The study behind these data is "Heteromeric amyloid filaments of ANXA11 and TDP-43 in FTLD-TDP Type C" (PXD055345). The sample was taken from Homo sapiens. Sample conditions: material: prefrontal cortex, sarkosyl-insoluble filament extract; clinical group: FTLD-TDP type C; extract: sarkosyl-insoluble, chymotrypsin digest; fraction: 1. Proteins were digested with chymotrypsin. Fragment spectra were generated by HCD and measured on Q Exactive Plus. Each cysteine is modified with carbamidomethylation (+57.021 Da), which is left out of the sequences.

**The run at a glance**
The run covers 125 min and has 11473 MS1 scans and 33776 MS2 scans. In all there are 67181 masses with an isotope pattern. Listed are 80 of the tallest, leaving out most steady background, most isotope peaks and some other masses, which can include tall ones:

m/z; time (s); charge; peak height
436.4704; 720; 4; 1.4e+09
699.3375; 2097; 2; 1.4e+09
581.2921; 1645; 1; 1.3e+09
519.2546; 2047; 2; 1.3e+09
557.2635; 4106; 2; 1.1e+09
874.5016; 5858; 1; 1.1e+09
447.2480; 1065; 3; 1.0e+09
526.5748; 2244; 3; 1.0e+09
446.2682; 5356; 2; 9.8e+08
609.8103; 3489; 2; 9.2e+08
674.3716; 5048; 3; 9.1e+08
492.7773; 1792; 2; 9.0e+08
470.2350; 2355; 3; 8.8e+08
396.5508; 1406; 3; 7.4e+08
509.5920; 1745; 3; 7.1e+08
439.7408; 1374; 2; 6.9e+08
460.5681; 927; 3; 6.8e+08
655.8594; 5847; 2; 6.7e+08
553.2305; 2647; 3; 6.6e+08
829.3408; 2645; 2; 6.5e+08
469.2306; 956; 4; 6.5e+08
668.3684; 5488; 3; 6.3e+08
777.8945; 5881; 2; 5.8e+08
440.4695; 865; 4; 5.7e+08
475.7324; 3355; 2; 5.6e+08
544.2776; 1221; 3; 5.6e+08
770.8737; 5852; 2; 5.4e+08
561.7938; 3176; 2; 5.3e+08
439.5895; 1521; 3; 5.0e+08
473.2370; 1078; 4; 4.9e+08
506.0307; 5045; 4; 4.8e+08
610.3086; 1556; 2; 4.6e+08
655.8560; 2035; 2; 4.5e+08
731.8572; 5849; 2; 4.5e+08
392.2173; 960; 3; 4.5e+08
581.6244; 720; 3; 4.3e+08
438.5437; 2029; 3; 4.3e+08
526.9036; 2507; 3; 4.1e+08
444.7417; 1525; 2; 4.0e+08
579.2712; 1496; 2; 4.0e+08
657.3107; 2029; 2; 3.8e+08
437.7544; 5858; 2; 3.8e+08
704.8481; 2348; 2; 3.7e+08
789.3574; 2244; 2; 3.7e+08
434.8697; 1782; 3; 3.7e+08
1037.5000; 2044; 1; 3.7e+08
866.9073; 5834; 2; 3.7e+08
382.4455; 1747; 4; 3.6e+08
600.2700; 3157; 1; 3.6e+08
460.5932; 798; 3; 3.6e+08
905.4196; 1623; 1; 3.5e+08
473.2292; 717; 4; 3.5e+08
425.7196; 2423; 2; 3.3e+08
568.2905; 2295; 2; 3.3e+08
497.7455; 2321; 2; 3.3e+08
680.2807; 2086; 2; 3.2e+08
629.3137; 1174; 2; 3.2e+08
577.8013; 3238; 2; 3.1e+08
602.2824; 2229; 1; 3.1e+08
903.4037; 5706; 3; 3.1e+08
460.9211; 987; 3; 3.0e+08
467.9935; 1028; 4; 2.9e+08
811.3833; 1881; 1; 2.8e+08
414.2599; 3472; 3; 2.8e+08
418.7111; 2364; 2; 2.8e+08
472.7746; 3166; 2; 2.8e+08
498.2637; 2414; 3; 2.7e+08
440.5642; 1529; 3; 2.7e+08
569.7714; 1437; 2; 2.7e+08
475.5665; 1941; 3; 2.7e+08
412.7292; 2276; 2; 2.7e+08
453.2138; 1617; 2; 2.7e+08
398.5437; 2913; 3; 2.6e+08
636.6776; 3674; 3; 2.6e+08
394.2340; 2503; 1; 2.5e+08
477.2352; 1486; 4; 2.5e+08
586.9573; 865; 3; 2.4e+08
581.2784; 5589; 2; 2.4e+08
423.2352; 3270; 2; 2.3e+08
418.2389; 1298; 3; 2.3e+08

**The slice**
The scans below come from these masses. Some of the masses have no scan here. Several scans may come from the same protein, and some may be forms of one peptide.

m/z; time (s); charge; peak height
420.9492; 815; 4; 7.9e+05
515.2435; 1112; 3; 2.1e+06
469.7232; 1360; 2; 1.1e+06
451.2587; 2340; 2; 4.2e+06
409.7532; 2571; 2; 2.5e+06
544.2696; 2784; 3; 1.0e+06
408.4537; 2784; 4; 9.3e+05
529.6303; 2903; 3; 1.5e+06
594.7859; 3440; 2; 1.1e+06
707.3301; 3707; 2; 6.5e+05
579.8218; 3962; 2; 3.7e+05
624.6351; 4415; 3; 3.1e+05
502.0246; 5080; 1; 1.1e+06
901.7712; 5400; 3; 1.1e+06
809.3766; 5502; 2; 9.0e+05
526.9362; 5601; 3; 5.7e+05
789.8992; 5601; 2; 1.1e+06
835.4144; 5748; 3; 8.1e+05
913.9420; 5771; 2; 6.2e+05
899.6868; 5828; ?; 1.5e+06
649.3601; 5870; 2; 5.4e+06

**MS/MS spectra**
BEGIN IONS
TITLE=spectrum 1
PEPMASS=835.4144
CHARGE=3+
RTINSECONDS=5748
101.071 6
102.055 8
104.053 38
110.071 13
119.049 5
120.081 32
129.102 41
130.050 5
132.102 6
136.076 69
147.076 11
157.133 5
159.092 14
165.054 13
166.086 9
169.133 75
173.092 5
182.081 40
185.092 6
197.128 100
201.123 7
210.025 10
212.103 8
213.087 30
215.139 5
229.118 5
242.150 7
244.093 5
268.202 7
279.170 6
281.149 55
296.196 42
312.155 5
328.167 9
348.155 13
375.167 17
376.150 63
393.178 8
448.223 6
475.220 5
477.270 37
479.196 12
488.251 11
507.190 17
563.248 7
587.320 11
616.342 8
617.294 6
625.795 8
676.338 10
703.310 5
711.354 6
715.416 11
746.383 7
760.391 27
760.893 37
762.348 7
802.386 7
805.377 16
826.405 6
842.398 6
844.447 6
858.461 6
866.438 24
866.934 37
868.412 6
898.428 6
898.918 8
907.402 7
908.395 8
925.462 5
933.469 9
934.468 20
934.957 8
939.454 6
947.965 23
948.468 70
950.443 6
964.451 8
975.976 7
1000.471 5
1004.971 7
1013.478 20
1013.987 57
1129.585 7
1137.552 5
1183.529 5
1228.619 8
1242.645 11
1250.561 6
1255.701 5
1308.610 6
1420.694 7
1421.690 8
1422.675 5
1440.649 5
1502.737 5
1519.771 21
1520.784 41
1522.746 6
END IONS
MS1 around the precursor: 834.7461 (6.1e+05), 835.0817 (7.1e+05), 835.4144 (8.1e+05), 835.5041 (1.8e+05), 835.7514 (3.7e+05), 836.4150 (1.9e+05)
What each peak is: {"y1 +Y": 182.081, "y2 +V": 281.149, "y4 +PV": 477.270, "b3²⁺ +TSK": 159.092, "b4 +M": 448.223, "b5 +D": 563.248, "b6 +L": 676.338, "b7 +E": 805.377, "b8 +K": 933.469, "b12": 1420.694, "b13 +V": 1519.771, "b13²⁺": 760.391, "b15²⁺ +PD": 866.438, "b16²⁺ +Y": 947.965, "b17²⁺ +M": 1013.478, "b13-NH3": 1502.737, "b16-NH3²⁺": 939.454, "b17-NH3²⁺": 1004.971, "internal PVV": 296.196, "internal VPD": 312.155, "internal MPV": 328.167, "internal KMD": 375.167, "internal PDY": 376.150, "internal VPDY": 475.220, "internal KMDL": 488.251, "internal PDYM": 507.190, "internal PNYIV": 587.320, "internal PDYMPV": 703.310, "imm(E)": 102.055, "imm(M)": 104.053, "imm(Y)": 136.076, "b13²⁺ isotope": 760.893, "b15²⁺ isotope": 866.934, "b8 isotope": 934.468, "b16²⁺ isotope": 948.468, "b17²⁺ isotope": 1013.987, "b12 isotope": 1421.690, "b13 isotope": 1520.784}
Leading candidate: TSKMDLEKPNYIVPDYMPVVY at M+2
Estimated confidence: 90%
Next best: TSKMDLEKPN[+0.9840]YIVPDYMPVVY at M+1, probability 5%

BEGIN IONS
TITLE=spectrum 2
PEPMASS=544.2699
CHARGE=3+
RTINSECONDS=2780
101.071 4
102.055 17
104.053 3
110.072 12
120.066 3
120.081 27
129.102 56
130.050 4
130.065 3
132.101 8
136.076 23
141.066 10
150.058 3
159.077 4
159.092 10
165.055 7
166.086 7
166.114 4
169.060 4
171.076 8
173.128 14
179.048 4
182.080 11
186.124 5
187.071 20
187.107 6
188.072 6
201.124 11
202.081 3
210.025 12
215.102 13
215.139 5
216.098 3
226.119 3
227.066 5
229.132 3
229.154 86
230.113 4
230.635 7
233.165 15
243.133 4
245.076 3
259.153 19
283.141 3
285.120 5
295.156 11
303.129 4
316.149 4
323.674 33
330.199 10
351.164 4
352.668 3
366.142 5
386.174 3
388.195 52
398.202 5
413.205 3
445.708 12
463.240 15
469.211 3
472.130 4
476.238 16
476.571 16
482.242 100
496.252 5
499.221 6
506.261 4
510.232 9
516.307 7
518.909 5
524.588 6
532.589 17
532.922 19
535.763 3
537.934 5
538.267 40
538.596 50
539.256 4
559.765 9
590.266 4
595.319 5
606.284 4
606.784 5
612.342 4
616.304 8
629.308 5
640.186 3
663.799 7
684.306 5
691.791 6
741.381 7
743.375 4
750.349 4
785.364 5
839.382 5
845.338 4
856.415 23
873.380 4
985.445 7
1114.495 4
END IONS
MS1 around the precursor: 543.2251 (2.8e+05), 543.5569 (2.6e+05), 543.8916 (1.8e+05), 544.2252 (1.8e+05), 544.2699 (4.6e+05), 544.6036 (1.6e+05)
What each peak is: {"y3²⁺ +RRW": 259.153, "y4²⁺ +E": 323.674, "y5²⁺ +E": 388.195, "y6²⁺ +D": 445.708, "y7²⁺ +E": 510.232, "y8²⁺ +V": 559.765, "y9²⁺ +L": 616.304, "y10³⁺ +R": 463.240, "b5": 612.342, "b6 +E": 741.381, "b7 +D": 856.415, "b8 +E": 985.445, "b9 +E": 1114.495, "y4-NH3": 629.308, "y6-NH3": 873.380, "b2-NH3": 227.066, "b4-NH3": 496.252, "b5-NH3": 595.319, "b7-NH3": 839.382, "a1": 101.071, "a2": 216.098, "precursor-H2O³⁺": 538.267, "precursor-NH3³⁺": 538.596, "imm(E)": 102.055, "imm(W)": 159.092}
Leading candidate: QDRLVEDEERRW
Estimated confidence: 99%
Next best: none found

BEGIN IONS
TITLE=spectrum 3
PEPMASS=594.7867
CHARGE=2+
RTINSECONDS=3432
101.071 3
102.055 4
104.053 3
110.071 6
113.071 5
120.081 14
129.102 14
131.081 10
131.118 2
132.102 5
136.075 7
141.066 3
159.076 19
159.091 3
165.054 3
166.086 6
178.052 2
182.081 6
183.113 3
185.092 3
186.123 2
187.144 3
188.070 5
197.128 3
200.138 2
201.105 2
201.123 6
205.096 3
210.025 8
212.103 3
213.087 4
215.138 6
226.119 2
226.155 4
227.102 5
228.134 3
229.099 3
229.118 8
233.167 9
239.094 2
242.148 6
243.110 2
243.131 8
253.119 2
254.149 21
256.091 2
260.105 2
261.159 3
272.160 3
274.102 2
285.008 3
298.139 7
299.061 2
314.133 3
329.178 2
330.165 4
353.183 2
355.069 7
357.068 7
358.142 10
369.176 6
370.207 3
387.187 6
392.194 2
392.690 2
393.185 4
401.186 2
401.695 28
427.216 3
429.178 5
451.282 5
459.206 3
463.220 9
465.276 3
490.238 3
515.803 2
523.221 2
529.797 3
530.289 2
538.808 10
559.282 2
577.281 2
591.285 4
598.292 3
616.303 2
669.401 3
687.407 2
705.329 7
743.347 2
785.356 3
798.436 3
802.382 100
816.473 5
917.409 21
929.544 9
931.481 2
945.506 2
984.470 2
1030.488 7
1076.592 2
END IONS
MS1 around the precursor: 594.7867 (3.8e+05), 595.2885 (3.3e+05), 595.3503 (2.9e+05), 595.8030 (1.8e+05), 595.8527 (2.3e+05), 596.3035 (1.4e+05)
What each peak is: {"y1 +W": 205.096, "y3 +RE": 490.238, "y4 +T": 591.285, "y5 +N": 705.329, "y6 +P": 802.382, "y6²⁺": 401.695, "y7 +D": 917.409, "y7²⁺": 459.206, "y8 +L": 1030.488, "b2 +GT": 159.076, "b3 +L": 272.160, "b4 +D": 387.187, "b9": 984.470, "y6-NH3": 785.356, "y6-H2O²⁺": 392.690, "y6-NH3²⁺": 393.185, "b2-H2O": 141.066, "b3-H2O": 254.149, "b4-H2O": 369.176, "a2": 131.081, "internal DP-CO": 185.092, "internal TL-CO": 187.144, "internal TL-H2O": 197.128, "internal LD-CO": 201.123, "internal PN": 212.103, "internal DP": 213.087, "internal TL": 215.138, "internal LD": 229.118, "internal TLD": 330.165, "internal TLDP": 427.216, "internal PNTRE": 598.292, "imm(E)": 102.055, "imm(W)": 159.091}
Leading candidate: GTLDPNTREW
Estimated confidence: 99%
Next best: none found

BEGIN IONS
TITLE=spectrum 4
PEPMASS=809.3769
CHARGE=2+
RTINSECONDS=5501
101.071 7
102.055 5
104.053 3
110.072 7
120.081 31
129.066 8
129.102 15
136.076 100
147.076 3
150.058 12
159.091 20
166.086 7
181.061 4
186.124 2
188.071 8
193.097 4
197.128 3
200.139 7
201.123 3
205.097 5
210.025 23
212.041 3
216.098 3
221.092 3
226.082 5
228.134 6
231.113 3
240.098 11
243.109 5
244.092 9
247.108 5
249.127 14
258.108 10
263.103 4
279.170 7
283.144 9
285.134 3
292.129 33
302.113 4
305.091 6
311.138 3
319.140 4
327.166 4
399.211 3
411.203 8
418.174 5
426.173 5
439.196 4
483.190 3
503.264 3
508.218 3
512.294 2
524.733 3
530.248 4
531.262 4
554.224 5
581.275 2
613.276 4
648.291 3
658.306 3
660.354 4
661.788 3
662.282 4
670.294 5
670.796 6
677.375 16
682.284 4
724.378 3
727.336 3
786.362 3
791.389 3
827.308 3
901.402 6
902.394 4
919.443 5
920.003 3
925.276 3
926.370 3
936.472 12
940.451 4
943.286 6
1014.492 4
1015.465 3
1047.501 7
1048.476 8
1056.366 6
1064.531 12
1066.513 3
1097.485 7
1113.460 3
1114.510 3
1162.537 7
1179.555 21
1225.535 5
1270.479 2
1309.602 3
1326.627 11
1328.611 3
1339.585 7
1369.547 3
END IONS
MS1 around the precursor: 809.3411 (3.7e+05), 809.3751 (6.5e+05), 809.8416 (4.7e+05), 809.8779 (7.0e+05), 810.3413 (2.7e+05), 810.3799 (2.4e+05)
What each peak is: {"y1 +F": 166.086, "y2 +L": 279.170, "y5 +RQN": 677.375, "y7 +QM": 936.472, "y8 +Q": 1064.531, "y9 +D": 1179.555, "y10 +F": 1326.627, "b2 +AG": 129.066, "b3 +Y": 292.129, "b4 +F": 439.196, "b5 +D": 554.224, "b6 +Q": 682.284, "b9 +QMR": 1097.485, "b10 +Q": 1225.535, "b10²⁺": 613.276, "b11 +N": 1339.585, "b11²⁺": 670.294, "y4-H2O": 503.264, "y6-NH3": 791.389, "y7-NH3": 919.443, "y8-NH3": 1047.501, "y9-NH3": 1162.537, "y9-H2O²⁺": 581.275, "y10-NH3": 1309.602, "b11-NH3²⁺": 661.788, "a2": 101.071, "a4": 411.203, "internal GY-CO": 193.097, "internal NL-CO": 200.139, "internal DQ-CO": 216.098, "internal GY": 221.092, "internal NL": 228.134, "internal QN": 243.109, "internal DQ": 244.092, "internal FD": 263.103, "internal YF-CO": 283.144, "internal YF": 311.138, "internal RQN": 399.211, "internal GYFD": 483.190, "internal RQNL": 512.294, "internal MRQN": 530.248, "imm(M)": 104.053, "imm(F)": 120.081, "imm(Y)": 136.076, "b11²⁺ isotope": 670.796}
Leading candidate: AGYFDQQMRQNLF
Estimated confidence: 99%
Next best: none found

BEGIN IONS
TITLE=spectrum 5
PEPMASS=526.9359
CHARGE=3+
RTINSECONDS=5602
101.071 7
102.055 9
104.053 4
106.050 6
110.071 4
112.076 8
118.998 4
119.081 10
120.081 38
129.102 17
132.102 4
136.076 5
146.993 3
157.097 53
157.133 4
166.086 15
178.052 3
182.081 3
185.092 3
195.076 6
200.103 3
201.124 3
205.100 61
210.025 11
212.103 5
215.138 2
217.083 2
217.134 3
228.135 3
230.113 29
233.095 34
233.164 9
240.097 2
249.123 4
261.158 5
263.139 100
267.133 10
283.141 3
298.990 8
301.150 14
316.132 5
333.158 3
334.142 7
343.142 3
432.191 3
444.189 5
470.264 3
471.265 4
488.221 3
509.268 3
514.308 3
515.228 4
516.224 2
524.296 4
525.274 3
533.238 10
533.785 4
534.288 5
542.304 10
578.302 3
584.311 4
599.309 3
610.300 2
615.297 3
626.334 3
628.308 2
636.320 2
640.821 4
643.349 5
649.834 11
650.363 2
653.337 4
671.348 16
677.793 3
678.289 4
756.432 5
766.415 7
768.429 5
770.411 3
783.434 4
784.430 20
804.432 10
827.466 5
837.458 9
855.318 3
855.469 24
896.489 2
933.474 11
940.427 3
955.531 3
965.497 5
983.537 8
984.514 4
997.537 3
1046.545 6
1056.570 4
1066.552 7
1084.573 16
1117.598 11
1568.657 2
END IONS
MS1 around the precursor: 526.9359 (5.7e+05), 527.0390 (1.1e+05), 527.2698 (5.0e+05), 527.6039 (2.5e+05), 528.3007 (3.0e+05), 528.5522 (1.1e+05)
What each peak is: {"y1 +F": 166.086, "y2 +P": 263.139, "y8": 804.432, "y9 +E": 933.474, "y11 +AL": 1117.598, "b2 +TM": 233.095, "b3 +T": 334.142, "b5 +QA": 533.238, "b3-H2O": 316.132, "b4-H2O": 444.189, "b5-H2O": 515.228, "b6-H2O": 628.308, "b13-H2O²⁺": 649.834, "a2": 205.100, "internal LGG": 228.135, "internal TQA-H2O": 283.141, "internal TQA": 301.150, "internal MTQA": 432.191, "imm(Q)": 101.071, "imm(E)": 102.055, "imm(M)": 104.053, "imm(F)": 120.081}
Leading candidate: TMTQALEARLGGSPF
Estimated confidence: 99%
Next best: none found

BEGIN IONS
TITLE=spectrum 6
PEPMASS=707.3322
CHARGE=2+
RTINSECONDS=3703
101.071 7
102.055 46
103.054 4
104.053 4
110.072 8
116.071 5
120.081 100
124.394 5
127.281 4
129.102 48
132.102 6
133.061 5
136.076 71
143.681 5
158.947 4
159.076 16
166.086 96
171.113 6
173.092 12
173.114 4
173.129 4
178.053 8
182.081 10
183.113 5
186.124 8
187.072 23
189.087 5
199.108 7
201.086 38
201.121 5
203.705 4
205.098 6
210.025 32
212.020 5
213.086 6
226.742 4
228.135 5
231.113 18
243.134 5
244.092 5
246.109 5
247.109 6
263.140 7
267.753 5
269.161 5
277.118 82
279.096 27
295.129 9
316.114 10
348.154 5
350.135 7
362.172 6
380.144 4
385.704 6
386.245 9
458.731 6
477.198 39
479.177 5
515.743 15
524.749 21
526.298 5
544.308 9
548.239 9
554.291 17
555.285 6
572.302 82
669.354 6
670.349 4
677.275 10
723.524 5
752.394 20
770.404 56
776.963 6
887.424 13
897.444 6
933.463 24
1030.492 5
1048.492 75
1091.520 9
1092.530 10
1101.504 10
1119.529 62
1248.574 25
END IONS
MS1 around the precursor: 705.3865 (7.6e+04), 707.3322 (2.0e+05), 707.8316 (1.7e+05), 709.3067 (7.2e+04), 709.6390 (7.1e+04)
What each peak is: {"y1 +F": 166.086, "y2 +E": 295.129, "b2 +KG": 186.124, "b4 +TV": 386.245, "b6 +GE": 572.302, "b7 +P": 669.354, "b8 +T": 770.404, "b8²⁺": 385.704, "b9 +Y": 933.463, "b10 +D": 1048.492, "b10²⁺": 524.749, "b11 +A": 1119.529, "b12 +E": 1248.574, "y2-H2O": 277.118, "y3-H2O": 348.154, "b3-H2O": 269.161, "b6-H2O": 554.291, "b6-NH3": 555.285, "b8-H2O": 752.394, "b10-H2O": 1030.492, "b10-H2O²⁺": 515.743, "b11-H2O": 1101.504, "a6": 544.308, "internal GT": 159.076, "internal PT-CO": 171.113, "internal AE-CO": 173.092, "internal TV-CO": 173.129, "internal TV-H2O": 183.113, "internal GE": 187.072, "internal PT": 199.108, "internal AE": 201.086, "internal TV": 201.121, "internal YD": 279.096, "internal DAE": 316.114, "internal YDA": 350.135, "internal PTY": 362.172, "internal TYD": 380.144, "internal PTYD": 477.198, "internal YDAE": 479.177, "internal PTYDAE": 677.275, "imm(E)": 102.055, "imm(F)": 120.081, "imm(Y)": 136.076}
Leading candidate: KGTVGEPTYDAEF
Estimated confidence: 99%
Next best: none found

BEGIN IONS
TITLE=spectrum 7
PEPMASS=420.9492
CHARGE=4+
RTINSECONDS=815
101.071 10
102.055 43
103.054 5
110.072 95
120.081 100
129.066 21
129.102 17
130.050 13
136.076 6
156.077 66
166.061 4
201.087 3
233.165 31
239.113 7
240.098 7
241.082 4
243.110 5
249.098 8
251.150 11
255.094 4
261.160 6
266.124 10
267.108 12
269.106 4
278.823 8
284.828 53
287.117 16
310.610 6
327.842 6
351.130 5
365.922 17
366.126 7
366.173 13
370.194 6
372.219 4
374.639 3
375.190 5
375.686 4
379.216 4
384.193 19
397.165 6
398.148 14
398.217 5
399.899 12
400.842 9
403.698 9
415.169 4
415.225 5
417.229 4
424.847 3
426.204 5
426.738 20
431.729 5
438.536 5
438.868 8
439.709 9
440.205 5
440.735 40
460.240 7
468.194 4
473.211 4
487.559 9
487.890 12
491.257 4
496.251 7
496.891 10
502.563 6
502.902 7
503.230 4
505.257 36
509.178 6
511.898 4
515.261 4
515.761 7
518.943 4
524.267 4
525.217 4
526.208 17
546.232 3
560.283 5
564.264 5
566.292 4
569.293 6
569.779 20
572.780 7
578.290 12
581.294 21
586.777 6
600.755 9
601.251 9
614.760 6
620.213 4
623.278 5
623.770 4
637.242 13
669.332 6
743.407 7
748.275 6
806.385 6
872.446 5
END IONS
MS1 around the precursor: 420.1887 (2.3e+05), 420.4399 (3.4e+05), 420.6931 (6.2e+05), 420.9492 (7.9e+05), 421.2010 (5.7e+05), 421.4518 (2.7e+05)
What each peak is: {"y1 +H": 156.077, "y2 +M": 287.117, "b2 +HE": 267.108, "b6²⁺": 384.193, "b7²⁺ +L": 440.735, "b8²⁺ +E": 505.257, "b9²⁺ +E": 569.779, "y2-H2O": 269.106, "y3-H2O": 397.165, "y3-NH3": 398.148, "y4-NH3": 526.208, "b2-H2O": 249.098, "b6-H2O²⁺": 375.190, "b7-H2O²⁺": 431.729, "b8-H2O²⁺": 496.251, "a2": 239.113, "imm(Q)": 101.071, "imm(E)": 102.055, "imm(H)": 110.072}
Leading candidate: HEKRSELEEQQMH
Estimated confidence: 99%
Next best: none found

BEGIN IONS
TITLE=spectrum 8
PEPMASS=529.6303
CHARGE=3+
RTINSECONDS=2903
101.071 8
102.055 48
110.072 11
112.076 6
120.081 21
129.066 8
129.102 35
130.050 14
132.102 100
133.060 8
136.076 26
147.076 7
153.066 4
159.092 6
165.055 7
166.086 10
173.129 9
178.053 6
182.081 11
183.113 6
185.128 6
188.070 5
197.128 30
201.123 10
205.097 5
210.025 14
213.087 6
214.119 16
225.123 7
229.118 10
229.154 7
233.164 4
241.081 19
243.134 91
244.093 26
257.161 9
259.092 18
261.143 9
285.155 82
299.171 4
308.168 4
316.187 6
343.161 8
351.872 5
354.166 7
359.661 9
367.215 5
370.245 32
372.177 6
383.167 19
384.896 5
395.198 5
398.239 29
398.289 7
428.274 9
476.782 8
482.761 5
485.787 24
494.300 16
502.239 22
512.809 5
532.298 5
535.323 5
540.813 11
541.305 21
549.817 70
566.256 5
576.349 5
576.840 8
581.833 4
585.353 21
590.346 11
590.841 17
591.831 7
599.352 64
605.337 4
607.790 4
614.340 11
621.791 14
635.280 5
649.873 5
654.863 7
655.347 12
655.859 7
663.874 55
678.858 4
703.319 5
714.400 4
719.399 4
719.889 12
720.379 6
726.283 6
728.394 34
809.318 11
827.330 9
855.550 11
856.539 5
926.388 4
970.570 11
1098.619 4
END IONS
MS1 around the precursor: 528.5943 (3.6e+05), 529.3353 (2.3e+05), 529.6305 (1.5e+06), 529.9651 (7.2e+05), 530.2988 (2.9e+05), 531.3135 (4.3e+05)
What each peak is: {"y1 +L": 132.102, "y2 +E": 261.143, "b3 +RKI": 398.289, "b7²⁺": 428.274, "b8 +D": 970.570, "b8²⁺": 485.787, "b9 +Q": 1098.619, "b9²⁺": 549.817, "b10²⁺ +V": 599.352, "b11²⁺ +E": 663.874, "b12²⁺ +E": 728.394, "y2-H2O": 243.134, "y3-H2O": 372.177, "b8-H2O²⁺": 476.782, "b9-H2O²⁺": 540.813, "b9-NH3²⁺": 541.305, "b10-H2O²⁺": 590.346, "b10-NH3²⁺": 590.841, "b11-H2O²⁺": 654.863, "internal TV-CO": 173.129, "internal TV-H2O": 183.113, "internal TV": 201.123, "internal VE": 229.118, "internal EE-H2O": 241.081, "internal DQ": 244.093, "internal EE": 259.092, "internal VDQ": 343.161, "imm(Q)": 101.071, "imm(E)": 102.055}
Leading candidate: RKIKETVDQVEEL
Estimated confidence: 98%
Next best: none found

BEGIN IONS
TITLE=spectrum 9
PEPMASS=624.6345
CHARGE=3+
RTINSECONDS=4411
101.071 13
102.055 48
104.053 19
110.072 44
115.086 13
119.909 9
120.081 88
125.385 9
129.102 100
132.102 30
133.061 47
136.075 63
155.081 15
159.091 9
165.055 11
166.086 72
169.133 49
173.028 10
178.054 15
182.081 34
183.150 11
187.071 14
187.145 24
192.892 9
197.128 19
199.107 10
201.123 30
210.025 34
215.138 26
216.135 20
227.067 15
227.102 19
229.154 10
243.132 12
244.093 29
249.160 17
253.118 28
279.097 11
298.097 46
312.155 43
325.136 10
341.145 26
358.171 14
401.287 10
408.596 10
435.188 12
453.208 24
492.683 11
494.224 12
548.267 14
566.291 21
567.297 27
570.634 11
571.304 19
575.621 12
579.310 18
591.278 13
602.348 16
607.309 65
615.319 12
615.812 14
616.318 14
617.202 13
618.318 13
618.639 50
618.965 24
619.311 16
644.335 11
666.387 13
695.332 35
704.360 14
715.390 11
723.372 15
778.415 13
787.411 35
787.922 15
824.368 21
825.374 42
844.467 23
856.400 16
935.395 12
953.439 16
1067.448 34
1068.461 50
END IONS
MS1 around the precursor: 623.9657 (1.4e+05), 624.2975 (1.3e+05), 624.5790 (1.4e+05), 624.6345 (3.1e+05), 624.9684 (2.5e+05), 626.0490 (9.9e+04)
What each peak is: {"y1 +Y": 182.081, "y3 +RD": 453.208, "y4 +L": 566.291, "y5 +E": 695.332, "y6 +E": 824.368, "y8 +DQ": 1067.448, "b2 +SK": 216.135, "b3²⁺ +D": 166.086, "b4 +Y": 494.224, "b5 +I": 607.309, "b6 +P": 704.360, "y2-H2O": 279.097, "y7-NH3": 935.395, "b2-NH3": 199.107, "a5": 579.310, "internal PVD": 312.155, "imm(Q)": 101.071, "imm(E)": 102.055, "imm(Y)": 136.075, "y4 isotope": 567.297, "y6 isotope": 825.374, "y8 isotope": 1068.461}
Leading candidate: SKDYIPVDQEELRDY at M+2
Estimated confidence: 99%
Next best: none found

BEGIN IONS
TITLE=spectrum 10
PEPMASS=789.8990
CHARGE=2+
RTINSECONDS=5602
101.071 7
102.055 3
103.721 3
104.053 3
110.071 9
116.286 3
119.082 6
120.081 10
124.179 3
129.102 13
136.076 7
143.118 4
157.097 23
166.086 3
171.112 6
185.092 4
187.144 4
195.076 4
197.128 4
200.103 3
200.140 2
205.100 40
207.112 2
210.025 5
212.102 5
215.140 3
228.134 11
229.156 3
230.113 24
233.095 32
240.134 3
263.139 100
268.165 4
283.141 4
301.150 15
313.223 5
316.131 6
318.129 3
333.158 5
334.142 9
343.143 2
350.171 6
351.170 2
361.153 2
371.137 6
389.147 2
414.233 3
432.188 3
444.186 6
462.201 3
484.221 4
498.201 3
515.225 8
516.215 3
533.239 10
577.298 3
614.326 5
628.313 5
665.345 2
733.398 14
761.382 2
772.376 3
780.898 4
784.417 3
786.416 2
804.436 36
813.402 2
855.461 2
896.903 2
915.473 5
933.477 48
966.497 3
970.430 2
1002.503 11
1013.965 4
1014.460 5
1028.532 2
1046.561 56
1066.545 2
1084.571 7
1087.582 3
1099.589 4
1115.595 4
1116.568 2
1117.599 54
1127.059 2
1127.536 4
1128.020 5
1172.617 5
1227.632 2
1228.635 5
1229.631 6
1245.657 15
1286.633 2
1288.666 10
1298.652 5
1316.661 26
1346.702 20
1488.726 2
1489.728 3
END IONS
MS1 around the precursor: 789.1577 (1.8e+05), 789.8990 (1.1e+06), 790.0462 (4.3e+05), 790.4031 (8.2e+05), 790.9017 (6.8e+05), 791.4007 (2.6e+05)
The same neutral mass as scan 5, at another charge and at about the same time. Shared peaks include that scan's b2, b3, b5, y1, y2, y8, y9 and y11.
What each peak is: {"y1 +F": 166.086, "y2 +P": 263.139, "y3 +S": 350.171, "y6 +LGG": 577.298, "y7 +R": 733.398, "y8 +A": 804.436, "y9 +E": 933.477, "y10 +L": 1046.561, "y11 +A": 1117.599, "y12 +Q": 1245.657, "y13 +T": 1346.702, "b2 +TM": 233.095, "b3 +T": 334.142, "b4 +Q": 462.201, "b5 +A": 533.239, "b9": 1002.503, "b10 +L": 1115.595, "b11 +G": 1172.617, "b12 +G": 1229.631, "b13 +S": 1316.661, "y9-H2O": 915.473, "y11-H2O": 1099.589, "y12-NH3": 1228.635, "y12-H2O²⁺": 614.326, "y13-NH3²⁺": 665.345, "b3-H2O": 316.131, "b4-H2O": 444.186, "b5-H2O": 515.225, "b5-NH3": 516.215, "b6-H2O": 628.313, "b13-H2O": 1298.652, "a2": 205.100, "a13": 1288.666, "precursor-H2O²⁺": 780.898, "internal LG-CO": 143.118, "internal SP-CO": 157.097, "internal LG": 171.112, "internal SP": 185.092, "internal QA": 200.103, "internal TQ-H2O": 212.102, "internal LGG": 228.134, "internal TQ": 230.113, "internal TQA-H2O": 283.141, "internal TQA": 301.150, "internal MTQ-H2O": 343.143, "internal MTQ": 361.153, "internal TQAL": 414.233, "internal MTQA": 432.188, "imm(Q)": 101.071, "imm(E)": 102.055, "imm(M)": 104.053, "imm(F)": 120.081}
Leading candidate: TMTQALEARLGGSPF
Estimated confidence: 99%
Next best: none found

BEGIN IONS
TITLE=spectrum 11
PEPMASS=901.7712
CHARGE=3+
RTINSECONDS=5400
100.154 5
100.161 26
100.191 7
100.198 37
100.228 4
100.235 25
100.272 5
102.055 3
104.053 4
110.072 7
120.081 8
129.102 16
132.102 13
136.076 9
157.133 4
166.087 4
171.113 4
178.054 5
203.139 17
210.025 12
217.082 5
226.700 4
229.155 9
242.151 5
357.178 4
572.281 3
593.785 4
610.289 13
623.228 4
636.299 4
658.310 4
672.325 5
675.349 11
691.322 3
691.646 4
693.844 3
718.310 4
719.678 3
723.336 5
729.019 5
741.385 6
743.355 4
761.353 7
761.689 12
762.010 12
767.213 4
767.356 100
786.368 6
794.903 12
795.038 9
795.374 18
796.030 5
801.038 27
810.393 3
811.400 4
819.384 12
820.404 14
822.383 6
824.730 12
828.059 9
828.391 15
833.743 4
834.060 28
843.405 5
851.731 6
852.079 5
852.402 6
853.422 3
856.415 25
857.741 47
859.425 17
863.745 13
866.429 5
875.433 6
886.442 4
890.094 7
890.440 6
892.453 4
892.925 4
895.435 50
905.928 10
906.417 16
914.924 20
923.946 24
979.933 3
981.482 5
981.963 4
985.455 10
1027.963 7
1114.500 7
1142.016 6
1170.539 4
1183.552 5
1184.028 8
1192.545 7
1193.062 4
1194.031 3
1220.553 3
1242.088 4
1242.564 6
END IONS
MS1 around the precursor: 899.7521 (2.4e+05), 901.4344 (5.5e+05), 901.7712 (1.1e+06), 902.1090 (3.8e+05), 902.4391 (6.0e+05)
What each peak is: {"y1 +L": 132.102, "y2 +A": 203.139, "y13²⁺": 794.903, "y14²⁺ +E": 859.425, "y15²⁺ +E": 923.946, "y20³⁺": 820.404, "b6": 741.385, "b7 +D": 856.415, "b8 +E": 985.455, "b9 +E": 1114.500, "b14²⁺": 914.924, "b14-H2O²⁺": 905.928, "b14-NH3²⁺": 906.417, "b16-NH3²⁺": 1027.963, "b18-NH3²⁺": 1142.016, "b19-NH3²⁺": 1192.545, "precursor-H2O³⁺": 895.435, "internal ENI": 357.178, "imm(E)": 102.055}
Leading candidate: QDRLVEDEERRWTDENIDTVAL at M+1
Estimated confidence: 90%
Next best: none found

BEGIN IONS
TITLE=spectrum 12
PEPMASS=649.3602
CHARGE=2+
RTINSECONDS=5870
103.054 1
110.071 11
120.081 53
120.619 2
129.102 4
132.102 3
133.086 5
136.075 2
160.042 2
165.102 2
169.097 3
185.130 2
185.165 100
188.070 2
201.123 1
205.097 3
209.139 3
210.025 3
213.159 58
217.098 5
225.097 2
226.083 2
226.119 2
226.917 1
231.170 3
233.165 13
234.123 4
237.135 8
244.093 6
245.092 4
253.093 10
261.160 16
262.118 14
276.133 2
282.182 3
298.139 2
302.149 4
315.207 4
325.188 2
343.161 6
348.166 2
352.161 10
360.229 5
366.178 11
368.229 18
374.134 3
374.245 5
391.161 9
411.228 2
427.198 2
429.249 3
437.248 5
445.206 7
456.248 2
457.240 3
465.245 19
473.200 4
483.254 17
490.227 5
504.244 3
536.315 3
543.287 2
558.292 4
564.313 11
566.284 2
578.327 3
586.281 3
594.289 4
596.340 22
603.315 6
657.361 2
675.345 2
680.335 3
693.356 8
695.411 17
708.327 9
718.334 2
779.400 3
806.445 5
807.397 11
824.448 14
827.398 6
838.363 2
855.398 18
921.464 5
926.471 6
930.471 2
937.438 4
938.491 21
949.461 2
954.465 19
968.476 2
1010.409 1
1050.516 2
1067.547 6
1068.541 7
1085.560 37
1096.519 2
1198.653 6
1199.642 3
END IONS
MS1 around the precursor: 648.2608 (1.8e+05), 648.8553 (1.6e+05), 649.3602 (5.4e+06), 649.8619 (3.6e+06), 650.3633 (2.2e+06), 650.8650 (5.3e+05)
What each peak is: {"y1 +L": 132.102, "y2 +V": 231.170, "y3 +H": 368.229, "y4 +D": 483.254, "y5 +L": 596.340, "y6 +V": 695.411, "y7 +E": 824.448, "y8 +N": 938.491, "y9 +F": 1085.560, "y9²⁺": 543.287, "y10 +L": 1198.653, "b2 +VL": 213.159, "b3 +F": 360.229, "b5 +NE": 603.315, "b9": 1067.547, "y4-H2O": 465.245, "y5-H2O": 578.327, "y7-H2O": 806.445, "y8-NH3": 921.464, "y9-NH3": 1068.541, "b4-NH3": 457.240, "b5-NH3": 586.281, "b9-NH3": 1050.516, "a2": 185.165, "internal HV-CO": 209.139, "internal DH-CO": 225.097, "internal NE-H2O": 226.083, "internal LF-CO": 233.165, "internal FN-CO": 234.123, "internal HV": 237.135, "internal NE": 244.093, "internal DH": 253.093, "internal LF": 261.160, "internal FN": 262.118, "internal NEV": 343.161, "internal DHV": 352.161, "internal LDH": 366.178, "internal FNE": 391.161, "internal NEVL": 456.248, "internal FNEV": 490.227, "internal LFNE": 504.244, "imm(H)": 110.071, "imm(F)": 120.081}
Leading candidate: VLFNEVLDHVL
Estimated confidence: 99%
Next best: none found

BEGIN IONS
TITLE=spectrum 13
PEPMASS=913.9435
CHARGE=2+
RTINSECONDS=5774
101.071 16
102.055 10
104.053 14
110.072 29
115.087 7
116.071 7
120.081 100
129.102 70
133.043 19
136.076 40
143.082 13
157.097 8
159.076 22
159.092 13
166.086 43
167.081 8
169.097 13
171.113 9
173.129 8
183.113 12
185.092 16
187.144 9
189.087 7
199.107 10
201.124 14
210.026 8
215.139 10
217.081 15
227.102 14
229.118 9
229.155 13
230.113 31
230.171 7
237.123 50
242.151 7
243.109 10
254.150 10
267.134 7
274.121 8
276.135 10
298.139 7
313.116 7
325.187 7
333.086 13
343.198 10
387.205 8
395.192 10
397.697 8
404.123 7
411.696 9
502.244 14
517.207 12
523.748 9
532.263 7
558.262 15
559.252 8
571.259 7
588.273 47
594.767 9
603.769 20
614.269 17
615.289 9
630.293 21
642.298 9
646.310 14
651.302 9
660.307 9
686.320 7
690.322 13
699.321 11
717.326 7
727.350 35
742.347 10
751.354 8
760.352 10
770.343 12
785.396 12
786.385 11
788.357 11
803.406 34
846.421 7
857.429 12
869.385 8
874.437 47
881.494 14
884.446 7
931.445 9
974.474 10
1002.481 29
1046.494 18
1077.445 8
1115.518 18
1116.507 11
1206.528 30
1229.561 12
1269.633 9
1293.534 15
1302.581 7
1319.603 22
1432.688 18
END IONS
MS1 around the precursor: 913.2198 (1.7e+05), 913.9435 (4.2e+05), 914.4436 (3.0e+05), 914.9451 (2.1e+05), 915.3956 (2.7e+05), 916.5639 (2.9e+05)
What each peak is: {"y1 +F": 166.086, "y2 +A": 237.123, "y4 +SA": 395.192, "b4": 502.244, "b6 +ST": 690.322, "b7 +I": 803.406, "b8 +A": 874.437, "b10 +GD": 1046.494, "b10²⁺": 523.748, "b11 +C": 1206.528, "b11²⁺": 603.769, "b12 +L": 1319.603, "b12²⁺": 660.307, "b13 +L": 1432.688, "b5-H2O": 571.259, "b7-H2O": 785.396, "b7-NH3": 786.385, "b12-NH3": 1302.581, "b12-H2O²⁺": 651.302, "b14-H2O²⁺": 751.354, "internal SAA": 230.113, "internal IAG": 242.151, "internal GDC": 333.086, "internal TIAG": 343.198, "internal CLL": 387.205, "internal AGDC": 404.123, "imm(Q)": 101.071, "imm(M)": 104.053, "imm(F)": 120.081, "imm(C(cam))": 133.043}
Leading candidate: KNQMSTIAGDCLLSAAF
Estimated confidence: 99%
Next best: none found

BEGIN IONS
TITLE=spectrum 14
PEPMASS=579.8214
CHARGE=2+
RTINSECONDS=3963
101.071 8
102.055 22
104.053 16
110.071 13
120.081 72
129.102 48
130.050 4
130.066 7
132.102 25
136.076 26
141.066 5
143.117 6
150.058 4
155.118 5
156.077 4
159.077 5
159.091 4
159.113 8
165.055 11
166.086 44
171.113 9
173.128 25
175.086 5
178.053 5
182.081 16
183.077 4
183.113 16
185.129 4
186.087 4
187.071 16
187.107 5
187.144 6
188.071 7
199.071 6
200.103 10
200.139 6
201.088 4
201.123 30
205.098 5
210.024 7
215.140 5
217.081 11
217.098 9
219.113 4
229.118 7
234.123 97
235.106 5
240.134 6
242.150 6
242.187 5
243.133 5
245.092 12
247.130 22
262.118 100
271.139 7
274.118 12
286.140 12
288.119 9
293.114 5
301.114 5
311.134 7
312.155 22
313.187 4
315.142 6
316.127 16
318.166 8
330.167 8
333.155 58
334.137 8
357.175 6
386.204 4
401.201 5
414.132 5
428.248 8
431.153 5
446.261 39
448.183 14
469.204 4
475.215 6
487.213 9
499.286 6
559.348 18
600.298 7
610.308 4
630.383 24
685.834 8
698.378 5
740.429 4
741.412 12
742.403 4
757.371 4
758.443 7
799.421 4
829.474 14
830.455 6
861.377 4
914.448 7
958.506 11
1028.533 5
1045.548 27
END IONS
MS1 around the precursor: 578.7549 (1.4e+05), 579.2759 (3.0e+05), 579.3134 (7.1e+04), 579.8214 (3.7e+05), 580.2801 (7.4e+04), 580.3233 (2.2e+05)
What each peak is: {"y1 +L": 132.102, "y2 +D": 247.130, "y3 +A": 318.166, "y4 +K": 446.261, "y5 +I": 559.348, "y6 +A": 630.383, "y7 +Q": 758.443, "y8 +A": 829.474, "y9 +E": 958.506, "y10 +S": 1045.548, "b2 +IS": 201.123, "b3 +E": 330.167, "b4 +A": 401.201, "b6 +QA": 600.298, "y2-H2O": 229.118, "y4-H2O": 428.248, "y7-H2O": 740.429, "y7-NH3": 741.412, "y10-NH3": 1028.533, "b2-H2O": 183.113, "b3-H2O": 312.155, "a2": 173.128, "internal AQA": 271.139, "internal SEA": 288.119, "internal QAI": 313.187, "imm(Q)": 101.071, "imm(E)": 102.055}
Leading candidate: ISEAQAIKADL
Estimated confidence: 99%
Next best: none found

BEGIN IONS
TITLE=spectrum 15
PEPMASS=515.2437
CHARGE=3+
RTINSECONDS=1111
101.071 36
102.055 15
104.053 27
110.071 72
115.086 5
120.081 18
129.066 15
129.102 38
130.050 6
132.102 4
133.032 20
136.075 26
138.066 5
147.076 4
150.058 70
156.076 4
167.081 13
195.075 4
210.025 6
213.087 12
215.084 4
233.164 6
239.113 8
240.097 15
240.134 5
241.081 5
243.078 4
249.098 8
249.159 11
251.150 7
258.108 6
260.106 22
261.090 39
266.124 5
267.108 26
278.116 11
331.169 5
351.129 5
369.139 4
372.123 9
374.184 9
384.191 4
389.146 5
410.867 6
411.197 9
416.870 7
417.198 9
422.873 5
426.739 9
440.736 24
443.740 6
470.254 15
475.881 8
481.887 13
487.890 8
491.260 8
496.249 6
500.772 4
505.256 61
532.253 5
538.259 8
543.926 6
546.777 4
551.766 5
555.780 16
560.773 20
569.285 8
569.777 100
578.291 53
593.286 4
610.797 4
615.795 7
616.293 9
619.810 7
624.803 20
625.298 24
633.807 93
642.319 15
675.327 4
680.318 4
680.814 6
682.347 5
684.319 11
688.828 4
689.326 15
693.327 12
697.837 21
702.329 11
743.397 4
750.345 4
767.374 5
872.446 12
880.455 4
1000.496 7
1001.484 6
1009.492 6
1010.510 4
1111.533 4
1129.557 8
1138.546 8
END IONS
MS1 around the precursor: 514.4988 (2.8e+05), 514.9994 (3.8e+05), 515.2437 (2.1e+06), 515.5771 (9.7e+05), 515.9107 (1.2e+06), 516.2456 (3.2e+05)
Against scan 7, this peptide measures about 137.06 Da lighter. The peaks in common include scan 7's b2, b6²⁺, b7²⁺, b8²⁺ and b9²⁺. Shifted by that mass: that scan's y2 to 150.058 (y1 here).
What each peak is: {"y1 +M": 150.058, "y2 +Q": 278.116, "b2 +HE": 267.108, "b6": 767.374, "b6²⁺": 384.191, "b7 +L": 880.455, "b7²⁺": 440.736, "b8 +E": 1009.492, "b8²⁺": 505.256, "b9 +E": 1138.546, "b9²⁺": 569.777, "b10²⁺ +Q": 633.807, "b11²⁺ +Q": 697.837, "y2-H2O": 260.106, "y2-NH3": 261.090, "y3-NH3": 389.146, "b2-H2O": 249.098, "b6-NH3": 750.345, "b8-H2O²⁺": 496.249, "b9-H2O²⁺": 560.773, "b10-H2O²⁺": 624.803, "b10-NH3²⁺": 625.298, "b11-H2O²⁺": 688.828, "b11-NH3²⁺": 689.326, "a2": 239.113, "internal EQ-H2O": 240.097, "internal EQ": 258.108, "imm(Q)": 101.071, "imm(E)": 102.055, "imm(M)": 104.053, "imm(H)": 110.071}
Leading candidate: HEKRSELEEQQM
Estimated confidence: 99%
Next best: none found

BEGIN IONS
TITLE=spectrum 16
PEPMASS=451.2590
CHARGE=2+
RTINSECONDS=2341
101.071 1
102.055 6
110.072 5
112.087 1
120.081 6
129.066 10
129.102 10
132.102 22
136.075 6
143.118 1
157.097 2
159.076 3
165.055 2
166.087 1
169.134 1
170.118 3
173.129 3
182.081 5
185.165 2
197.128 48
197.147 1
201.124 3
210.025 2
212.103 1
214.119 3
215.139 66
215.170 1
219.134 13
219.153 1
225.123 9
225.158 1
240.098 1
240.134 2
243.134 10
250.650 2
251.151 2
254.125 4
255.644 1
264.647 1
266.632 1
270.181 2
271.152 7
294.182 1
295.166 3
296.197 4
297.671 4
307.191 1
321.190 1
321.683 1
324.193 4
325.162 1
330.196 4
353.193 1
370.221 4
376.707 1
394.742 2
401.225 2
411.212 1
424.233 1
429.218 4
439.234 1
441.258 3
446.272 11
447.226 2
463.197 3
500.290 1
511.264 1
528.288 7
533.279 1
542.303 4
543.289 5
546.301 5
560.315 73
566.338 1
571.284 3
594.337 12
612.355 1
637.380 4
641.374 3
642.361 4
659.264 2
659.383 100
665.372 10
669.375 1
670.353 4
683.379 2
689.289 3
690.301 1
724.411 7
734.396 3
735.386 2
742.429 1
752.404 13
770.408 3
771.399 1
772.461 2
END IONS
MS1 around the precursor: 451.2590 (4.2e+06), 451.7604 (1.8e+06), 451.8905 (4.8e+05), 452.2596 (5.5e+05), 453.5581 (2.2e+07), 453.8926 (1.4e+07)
What each peak is: {"y1 +L": 132.102, "y2 +S": 219.134, "y4 +RA": 446.272, "y5 +N": 560.315, "y6 +V": 659.383, "y6²⁺": 330.196, "y7 +I": 772.461, "b2 +EI": 243.134, "b6": 683.379, "b7 +S": 770.408, "y2-H2O": 201.124, "y5-H2O": 542.303, "y5-NH3": 543.289, "y6-H2O": 641.374, "y6-NH3": 642.361, "y6-H2O²⁺": 321.190, "y6-NH3²⁺": 321.683, "b2-H2O": 225.123, "b3-H2O": 324.193, "b5-H2O": 594.337, "b5-H2O²⁺": 297.671, "b6-H2O": 665.372, "b7-H2O": 752.404, "b7-H2O²⁺": 376.707, "a1": 102.055, "a2": 215.139, "internal AS": 159.076, "internal VN": 214.119, "internal NR": 271.152, "internal VNR": 370.221, "internal NRAS": 429.218, "internal VNRA": 441.258, "imm(R-NH3)": 112.087}
Leading candidate: EIVNRASL
Estimated confidence: 99%
Next best: none found

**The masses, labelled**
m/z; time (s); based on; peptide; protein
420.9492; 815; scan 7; HEKRSELEEQQMH; DYNC1H1
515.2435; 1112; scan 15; HEKRSELEEQQM; DYNC1H1
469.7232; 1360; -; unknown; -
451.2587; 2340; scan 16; EIVNRASL; DYNC1H1
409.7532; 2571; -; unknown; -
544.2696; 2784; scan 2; QDRLVEDEERRW; DYNC1H1
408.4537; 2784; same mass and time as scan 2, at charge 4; QDRLVEDEERRW; DYNC1H1
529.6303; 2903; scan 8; RKIKETVDQVEEL; DYNC1H1
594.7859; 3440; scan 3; GTLDPNTREW; DYNC1H1
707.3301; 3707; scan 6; KGTVGEPTYDAEF; DYNC1H1
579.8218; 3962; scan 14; ISEAQAIKADL; DYNC1H1
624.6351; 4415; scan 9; SKDYIPVDQEELRDY at M+2; DYNC1H1
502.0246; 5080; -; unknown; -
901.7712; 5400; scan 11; QDRLVEDEERRWTDENIDTVAL at M+1; DYNC1H1
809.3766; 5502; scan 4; AGYFDQQMRQNLF; DYNC1H1
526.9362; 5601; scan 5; TMTQALEARLGGSPF; DYNC1H1
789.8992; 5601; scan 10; TMTQALEARLGGSPF; DYNC1H1
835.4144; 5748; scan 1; TSKMDLEKPNYIVPDYMPVVY at M+2; DYNC1H1
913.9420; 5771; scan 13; KNQMSTIAGDCLLSAAF; DYNC1H1
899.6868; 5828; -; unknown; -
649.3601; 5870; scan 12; VLFNEVLDHVL; DYNC1H1

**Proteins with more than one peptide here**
- Scans 1, 2, 3, 4, 5, 6, 7, 8, 9, 10, 11, 12, 13, 14, 15 and 16: 15 peptides of Cytoplasmic dynein 1 heavy chain 1 (DYNC1H1, Q14204). These scans cover residues 1891-1905, 2266-2275, 2834-2855, 2878-2892, 2910-2920, 3110-3130, 3188-3200, 3206-3218, 3380-3387, 3455-3465, 3497-3513, 3517-3529 and 3893-3905 of its 4646 residues.